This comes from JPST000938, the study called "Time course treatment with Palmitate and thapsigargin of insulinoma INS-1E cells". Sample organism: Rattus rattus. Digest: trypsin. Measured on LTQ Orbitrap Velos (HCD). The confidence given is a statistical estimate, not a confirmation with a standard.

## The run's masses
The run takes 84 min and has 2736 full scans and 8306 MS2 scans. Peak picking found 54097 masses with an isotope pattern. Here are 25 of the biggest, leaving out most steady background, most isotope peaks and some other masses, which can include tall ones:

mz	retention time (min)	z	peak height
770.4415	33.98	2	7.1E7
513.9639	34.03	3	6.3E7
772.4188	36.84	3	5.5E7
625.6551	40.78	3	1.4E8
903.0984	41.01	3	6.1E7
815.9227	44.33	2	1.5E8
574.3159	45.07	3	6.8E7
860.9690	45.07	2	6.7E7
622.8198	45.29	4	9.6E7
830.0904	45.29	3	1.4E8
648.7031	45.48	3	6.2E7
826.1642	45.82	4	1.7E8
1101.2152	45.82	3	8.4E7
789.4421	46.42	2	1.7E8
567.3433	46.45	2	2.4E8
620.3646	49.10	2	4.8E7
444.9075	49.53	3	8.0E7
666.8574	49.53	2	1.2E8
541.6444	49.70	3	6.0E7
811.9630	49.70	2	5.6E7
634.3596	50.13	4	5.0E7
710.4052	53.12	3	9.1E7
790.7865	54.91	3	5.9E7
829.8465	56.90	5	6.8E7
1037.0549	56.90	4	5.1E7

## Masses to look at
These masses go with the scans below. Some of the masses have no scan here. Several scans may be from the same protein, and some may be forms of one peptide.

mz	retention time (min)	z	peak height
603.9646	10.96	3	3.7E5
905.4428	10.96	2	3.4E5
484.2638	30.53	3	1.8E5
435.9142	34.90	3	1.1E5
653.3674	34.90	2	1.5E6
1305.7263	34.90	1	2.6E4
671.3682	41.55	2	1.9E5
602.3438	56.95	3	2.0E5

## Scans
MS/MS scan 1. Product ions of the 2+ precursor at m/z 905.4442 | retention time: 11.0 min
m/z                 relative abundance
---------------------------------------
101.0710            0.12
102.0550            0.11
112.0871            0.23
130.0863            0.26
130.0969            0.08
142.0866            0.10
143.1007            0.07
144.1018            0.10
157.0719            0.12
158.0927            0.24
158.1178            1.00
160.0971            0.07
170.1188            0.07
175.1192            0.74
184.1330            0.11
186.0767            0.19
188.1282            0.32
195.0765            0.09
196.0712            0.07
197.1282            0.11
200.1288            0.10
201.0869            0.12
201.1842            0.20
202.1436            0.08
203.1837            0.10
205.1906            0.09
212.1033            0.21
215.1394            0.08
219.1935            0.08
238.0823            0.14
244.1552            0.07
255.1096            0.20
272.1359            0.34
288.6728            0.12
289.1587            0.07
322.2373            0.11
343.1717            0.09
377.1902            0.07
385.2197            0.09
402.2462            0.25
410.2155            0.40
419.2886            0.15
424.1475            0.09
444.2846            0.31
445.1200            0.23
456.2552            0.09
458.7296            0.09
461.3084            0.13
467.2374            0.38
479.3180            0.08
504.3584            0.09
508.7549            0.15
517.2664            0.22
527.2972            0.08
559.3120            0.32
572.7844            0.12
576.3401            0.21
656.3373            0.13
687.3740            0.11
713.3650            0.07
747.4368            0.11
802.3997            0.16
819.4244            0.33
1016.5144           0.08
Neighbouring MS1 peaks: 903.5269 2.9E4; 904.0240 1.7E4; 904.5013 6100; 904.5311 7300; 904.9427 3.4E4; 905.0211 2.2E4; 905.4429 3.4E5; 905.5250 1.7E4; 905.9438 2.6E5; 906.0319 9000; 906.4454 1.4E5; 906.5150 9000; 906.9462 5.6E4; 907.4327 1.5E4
Annotated peaks:
101.0710,imm. Q
102.0550,imm. E
112.0871,imm. R-NH3
158.0927,y1-NH3
175.1192,y1
272.1359,y2-NH3
289.1587,y2
385.2197,y3-NH3
402.2462,y3
461.3084,b1
559.3120,b2-NH3
576.3401,b2
687.3740,b3-NH3
713.3650,y6-NH3
802.3997,b4-NH3
819.4244,b4
1016.5144,b6-CH4SO
Proposed peptides:
- [iTRAQ8plex]-RDQDNM[Oxidation]QAELNR (prob. 0.99)
Protein: Kinesin-1 heavy chain (Kif5b, Q2PQA9, Rattus norvegicus)

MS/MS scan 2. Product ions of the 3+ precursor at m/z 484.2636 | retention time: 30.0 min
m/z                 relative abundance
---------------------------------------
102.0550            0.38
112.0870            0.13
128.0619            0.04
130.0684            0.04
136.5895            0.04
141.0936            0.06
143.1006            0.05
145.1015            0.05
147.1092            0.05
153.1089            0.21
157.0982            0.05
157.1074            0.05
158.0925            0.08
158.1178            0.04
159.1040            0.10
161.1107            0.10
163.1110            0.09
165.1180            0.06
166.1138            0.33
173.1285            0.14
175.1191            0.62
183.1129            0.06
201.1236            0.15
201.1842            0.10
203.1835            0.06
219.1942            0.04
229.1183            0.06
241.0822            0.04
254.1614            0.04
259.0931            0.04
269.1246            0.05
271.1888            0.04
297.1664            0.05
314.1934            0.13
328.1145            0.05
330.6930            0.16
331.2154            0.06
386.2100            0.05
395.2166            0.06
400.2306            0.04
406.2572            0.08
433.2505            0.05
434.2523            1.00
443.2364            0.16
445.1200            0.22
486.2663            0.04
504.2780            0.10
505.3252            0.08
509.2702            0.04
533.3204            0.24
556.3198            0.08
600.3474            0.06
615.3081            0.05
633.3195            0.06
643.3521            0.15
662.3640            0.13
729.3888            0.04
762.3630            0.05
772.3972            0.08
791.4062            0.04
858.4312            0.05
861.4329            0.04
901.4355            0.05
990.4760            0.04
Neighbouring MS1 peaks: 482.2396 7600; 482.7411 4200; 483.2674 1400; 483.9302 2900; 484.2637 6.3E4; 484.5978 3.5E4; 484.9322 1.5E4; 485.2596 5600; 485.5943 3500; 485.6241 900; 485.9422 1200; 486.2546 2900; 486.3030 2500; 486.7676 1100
Annotated peaks:
102.0550,imm. E
112.0870,imm. R-NH3
157.1074,y1-H2O
158.0925,y1-NH3
166.1138,y2(2+)
173.1285,int SL-CO
175.1191,y1
183.1129,int SL-H2O
201.1236,int SL
229.1183,int VE
241.0822,int EE-H2O
259.0931,int EE
314.1934,y2-NH3
330.6930,y5(2+)
331.2154,y2
386.2100,y6-H2O(2+)
395.2166,y6(2+)
406.2572,a1
434.2523,b1
443.2364,y3-NH3
486.2663,int SLER
505.3252,a2
509.2702,y8(2+)
533.3204,b2
556.3198,y4-NH3
643.3521,y5-NH3
662.3640,b3
772.3972,y6-NH3
791.4062,b4
901.4355,y7-NH3
Proposed peptides:
- [iTRAQ8plex]-EVEESLERR (prob. 0.99)
Protein: E3 ubiquitin-protein transferase MAEA (Maea, Q5RKJ1, Rattus norvegicus)

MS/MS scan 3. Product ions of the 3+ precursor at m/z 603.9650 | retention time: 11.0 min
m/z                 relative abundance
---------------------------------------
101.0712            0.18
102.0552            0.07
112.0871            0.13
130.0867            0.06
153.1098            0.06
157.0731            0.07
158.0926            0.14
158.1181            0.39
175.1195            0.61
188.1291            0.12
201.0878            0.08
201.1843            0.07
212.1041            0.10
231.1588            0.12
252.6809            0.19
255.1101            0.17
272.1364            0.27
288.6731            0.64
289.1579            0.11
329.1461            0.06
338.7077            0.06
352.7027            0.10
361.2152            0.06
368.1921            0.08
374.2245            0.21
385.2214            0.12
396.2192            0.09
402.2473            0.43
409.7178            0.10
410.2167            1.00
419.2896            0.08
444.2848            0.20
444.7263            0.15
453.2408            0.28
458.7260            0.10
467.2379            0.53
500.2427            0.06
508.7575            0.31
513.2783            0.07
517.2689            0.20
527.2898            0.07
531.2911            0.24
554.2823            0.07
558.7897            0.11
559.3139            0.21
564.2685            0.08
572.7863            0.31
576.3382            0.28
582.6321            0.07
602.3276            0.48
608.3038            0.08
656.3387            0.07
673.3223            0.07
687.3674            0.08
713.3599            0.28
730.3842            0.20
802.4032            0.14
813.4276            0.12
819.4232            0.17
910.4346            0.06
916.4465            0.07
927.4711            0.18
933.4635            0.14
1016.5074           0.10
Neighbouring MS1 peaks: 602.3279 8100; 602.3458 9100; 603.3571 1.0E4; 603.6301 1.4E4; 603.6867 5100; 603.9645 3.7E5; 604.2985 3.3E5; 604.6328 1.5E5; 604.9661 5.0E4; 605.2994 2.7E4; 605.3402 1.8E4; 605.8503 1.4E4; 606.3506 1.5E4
The same neutral mass as scan 1, in a different charge state and at about the same time. The peaks in common include that scan's b2, b4, y1, y2 and y3.
Annotated peaks:
101.0712,imm. Q
102.0552,imm. E
112.0871,imm. R-NH3
158.0926,y1-NH3
175.1195,y1
201.0878,int AE
231.1588,b1(2+)
272.1364,y2-NH3
288.6731,b2(2+)
289.1579,y2
329.1461,int QAE
352.7027,b3(2+)
385.2214,y3-NH3
402.2473,y3
410.2167,b4(2+)
458.7260,b5-NH3(2+)
467.2379,b5(2+)
513.2783,y4-H2O
531.2911,y4
559.3139,b2-NH3
576.3382,b2
582.6321,p-CH4SO(3+)
602.3276,y5
687.3674,b3-NH3
713.3599,y6-NH3
730.3842,y6
802.4032,b4-NH3
813.4276,y7-CH4SO
819.4232,b4
916.4465,b5-NH3
927.4711,y8-CH4SO
933.4635,b5
1016.5074,b6-CH4SO
Proposed peptides:
- [iTRAQ8plex]-RDQDNM[Oxidation]QAELNR (prob. 0.99)
Protein: Kinesin-1 heavy chain (Kif5b, Q2PQA9, Rattus norvegicus)

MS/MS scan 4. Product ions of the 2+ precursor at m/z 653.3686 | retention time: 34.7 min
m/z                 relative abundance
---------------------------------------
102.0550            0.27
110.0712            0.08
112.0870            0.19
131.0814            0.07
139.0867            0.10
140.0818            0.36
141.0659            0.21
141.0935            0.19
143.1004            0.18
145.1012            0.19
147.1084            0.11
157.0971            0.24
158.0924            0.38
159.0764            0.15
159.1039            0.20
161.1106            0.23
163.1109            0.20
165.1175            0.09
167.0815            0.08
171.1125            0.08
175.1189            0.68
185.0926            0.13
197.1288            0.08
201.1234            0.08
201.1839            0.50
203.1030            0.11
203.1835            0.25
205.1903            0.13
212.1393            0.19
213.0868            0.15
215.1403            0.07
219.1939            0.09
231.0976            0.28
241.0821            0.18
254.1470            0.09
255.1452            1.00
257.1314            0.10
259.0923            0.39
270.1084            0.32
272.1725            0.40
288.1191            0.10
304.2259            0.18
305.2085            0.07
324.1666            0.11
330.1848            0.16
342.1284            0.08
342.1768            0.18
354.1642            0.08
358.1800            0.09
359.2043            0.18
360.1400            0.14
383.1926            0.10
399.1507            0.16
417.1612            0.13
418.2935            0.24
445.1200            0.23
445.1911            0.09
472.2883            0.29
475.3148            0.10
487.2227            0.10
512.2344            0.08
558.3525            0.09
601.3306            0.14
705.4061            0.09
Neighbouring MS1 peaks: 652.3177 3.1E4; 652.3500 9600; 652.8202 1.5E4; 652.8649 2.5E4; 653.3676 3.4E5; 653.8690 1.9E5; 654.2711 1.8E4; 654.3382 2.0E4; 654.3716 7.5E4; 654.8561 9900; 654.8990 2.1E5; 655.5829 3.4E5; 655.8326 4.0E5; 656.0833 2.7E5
Annotated peaks:
102.0550,imm. E
112.0870,imm. R-NH3
158.0924,y1-NH3
175.1189,y1
255.1452,y2-NH3
270.1084,int GTE-H2O
272.1725,y2
288.1191,int GTE
305.2085,whole tag
342.1284,int TEE-H2O
342.1768,y3-NH3
359.2043,y3
360.1400,int TEE
417.1612,int GTEE
418.2935,b1
472.2883,y4
475.3148,b2
558.3525,b3-H2O
601.3306,y5
705.4061,b4
Proposed peptides:
- [iTRAQ8plex]-LGTEEISPR (prob. 0.99)
Protein: Unconventional myosin-Ic (Myo1c, Q63355, Rattus norvegicus)

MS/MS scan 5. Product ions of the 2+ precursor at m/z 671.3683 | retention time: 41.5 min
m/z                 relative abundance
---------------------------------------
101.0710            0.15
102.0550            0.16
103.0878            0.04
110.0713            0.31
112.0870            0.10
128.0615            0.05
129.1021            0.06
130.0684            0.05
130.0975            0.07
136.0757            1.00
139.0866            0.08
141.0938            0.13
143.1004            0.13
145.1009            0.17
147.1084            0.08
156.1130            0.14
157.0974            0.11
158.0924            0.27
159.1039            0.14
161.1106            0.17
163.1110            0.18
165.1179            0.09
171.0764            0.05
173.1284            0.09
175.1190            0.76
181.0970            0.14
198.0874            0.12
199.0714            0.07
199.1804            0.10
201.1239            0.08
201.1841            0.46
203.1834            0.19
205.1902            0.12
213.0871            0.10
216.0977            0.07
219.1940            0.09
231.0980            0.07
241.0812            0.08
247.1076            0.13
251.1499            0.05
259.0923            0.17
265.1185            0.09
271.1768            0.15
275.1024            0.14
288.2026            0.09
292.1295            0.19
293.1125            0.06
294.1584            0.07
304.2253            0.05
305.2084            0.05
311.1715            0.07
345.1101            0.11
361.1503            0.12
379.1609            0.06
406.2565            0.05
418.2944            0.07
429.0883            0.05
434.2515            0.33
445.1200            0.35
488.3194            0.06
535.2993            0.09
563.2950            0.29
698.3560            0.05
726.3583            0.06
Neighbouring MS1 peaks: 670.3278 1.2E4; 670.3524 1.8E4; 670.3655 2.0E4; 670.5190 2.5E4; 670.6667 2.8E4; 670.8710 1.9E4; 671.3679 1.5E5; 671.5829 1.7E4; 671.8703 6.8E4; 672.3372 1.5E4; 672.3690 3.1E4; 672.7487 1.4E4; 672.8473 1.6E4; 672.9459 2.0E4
Annotated peaks:
101.0710,imm. Q
102.0550,imm. E
112.0870,imm. R-NH3
136.0757,imm. Y
158.0924,y1-NH3
175.1190,y1
271.1768,y2-NH3
288.2026,y2
305.2084,whole tag
361.1503,int YQS-H2O
379.1609,int YQS
406.2565,a1
434.2515,b1
488.3194,y4
535.2993,a2
563.2950,b2
698.3560,a3
726.3583,b3
Proposed peptides:
- [iTRAQ8plex]-EEYQSLIR (prob. 0.99)
Protein: Ubiquitin-fold modifier-conjugating enzyme 1 (Ufc1, Q6BBI8, Rattus norvegicus)

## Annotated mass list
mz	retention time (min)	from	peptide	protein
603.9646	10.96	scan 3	[iTRAQ8plex]-RDQDNM[Oxidation]QAELNR	Kif5b
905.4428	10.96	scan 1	[iTRAQ8plex]-RDQDNM[Oxidation]QAELNR	Kif5b
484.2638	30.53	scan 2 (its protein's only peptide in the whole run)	[iTRAQ8plex]-EVEESLERR	Maea (rests on one peptide)
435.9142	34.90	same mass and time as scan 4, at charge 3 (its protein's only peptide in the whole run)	[iTRAQ8plex]-LGTEEISPR	Myo1c (rests on one peptide)
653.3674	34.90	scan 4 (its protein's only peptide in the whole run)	[iTRAQ8plex]-LGTEEISPR	Myo1c (rests on one peptide)
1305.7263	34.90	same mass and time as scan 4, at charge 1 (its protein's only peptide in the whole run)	[iTRAQ8plex]-LGTEEISPR	Myo1c (rests on one peptide)
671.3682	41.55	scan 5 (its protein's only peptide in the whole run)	[iTRAQ8plex]-EEYQSLIR	Ufc1 (rests on one peptide)
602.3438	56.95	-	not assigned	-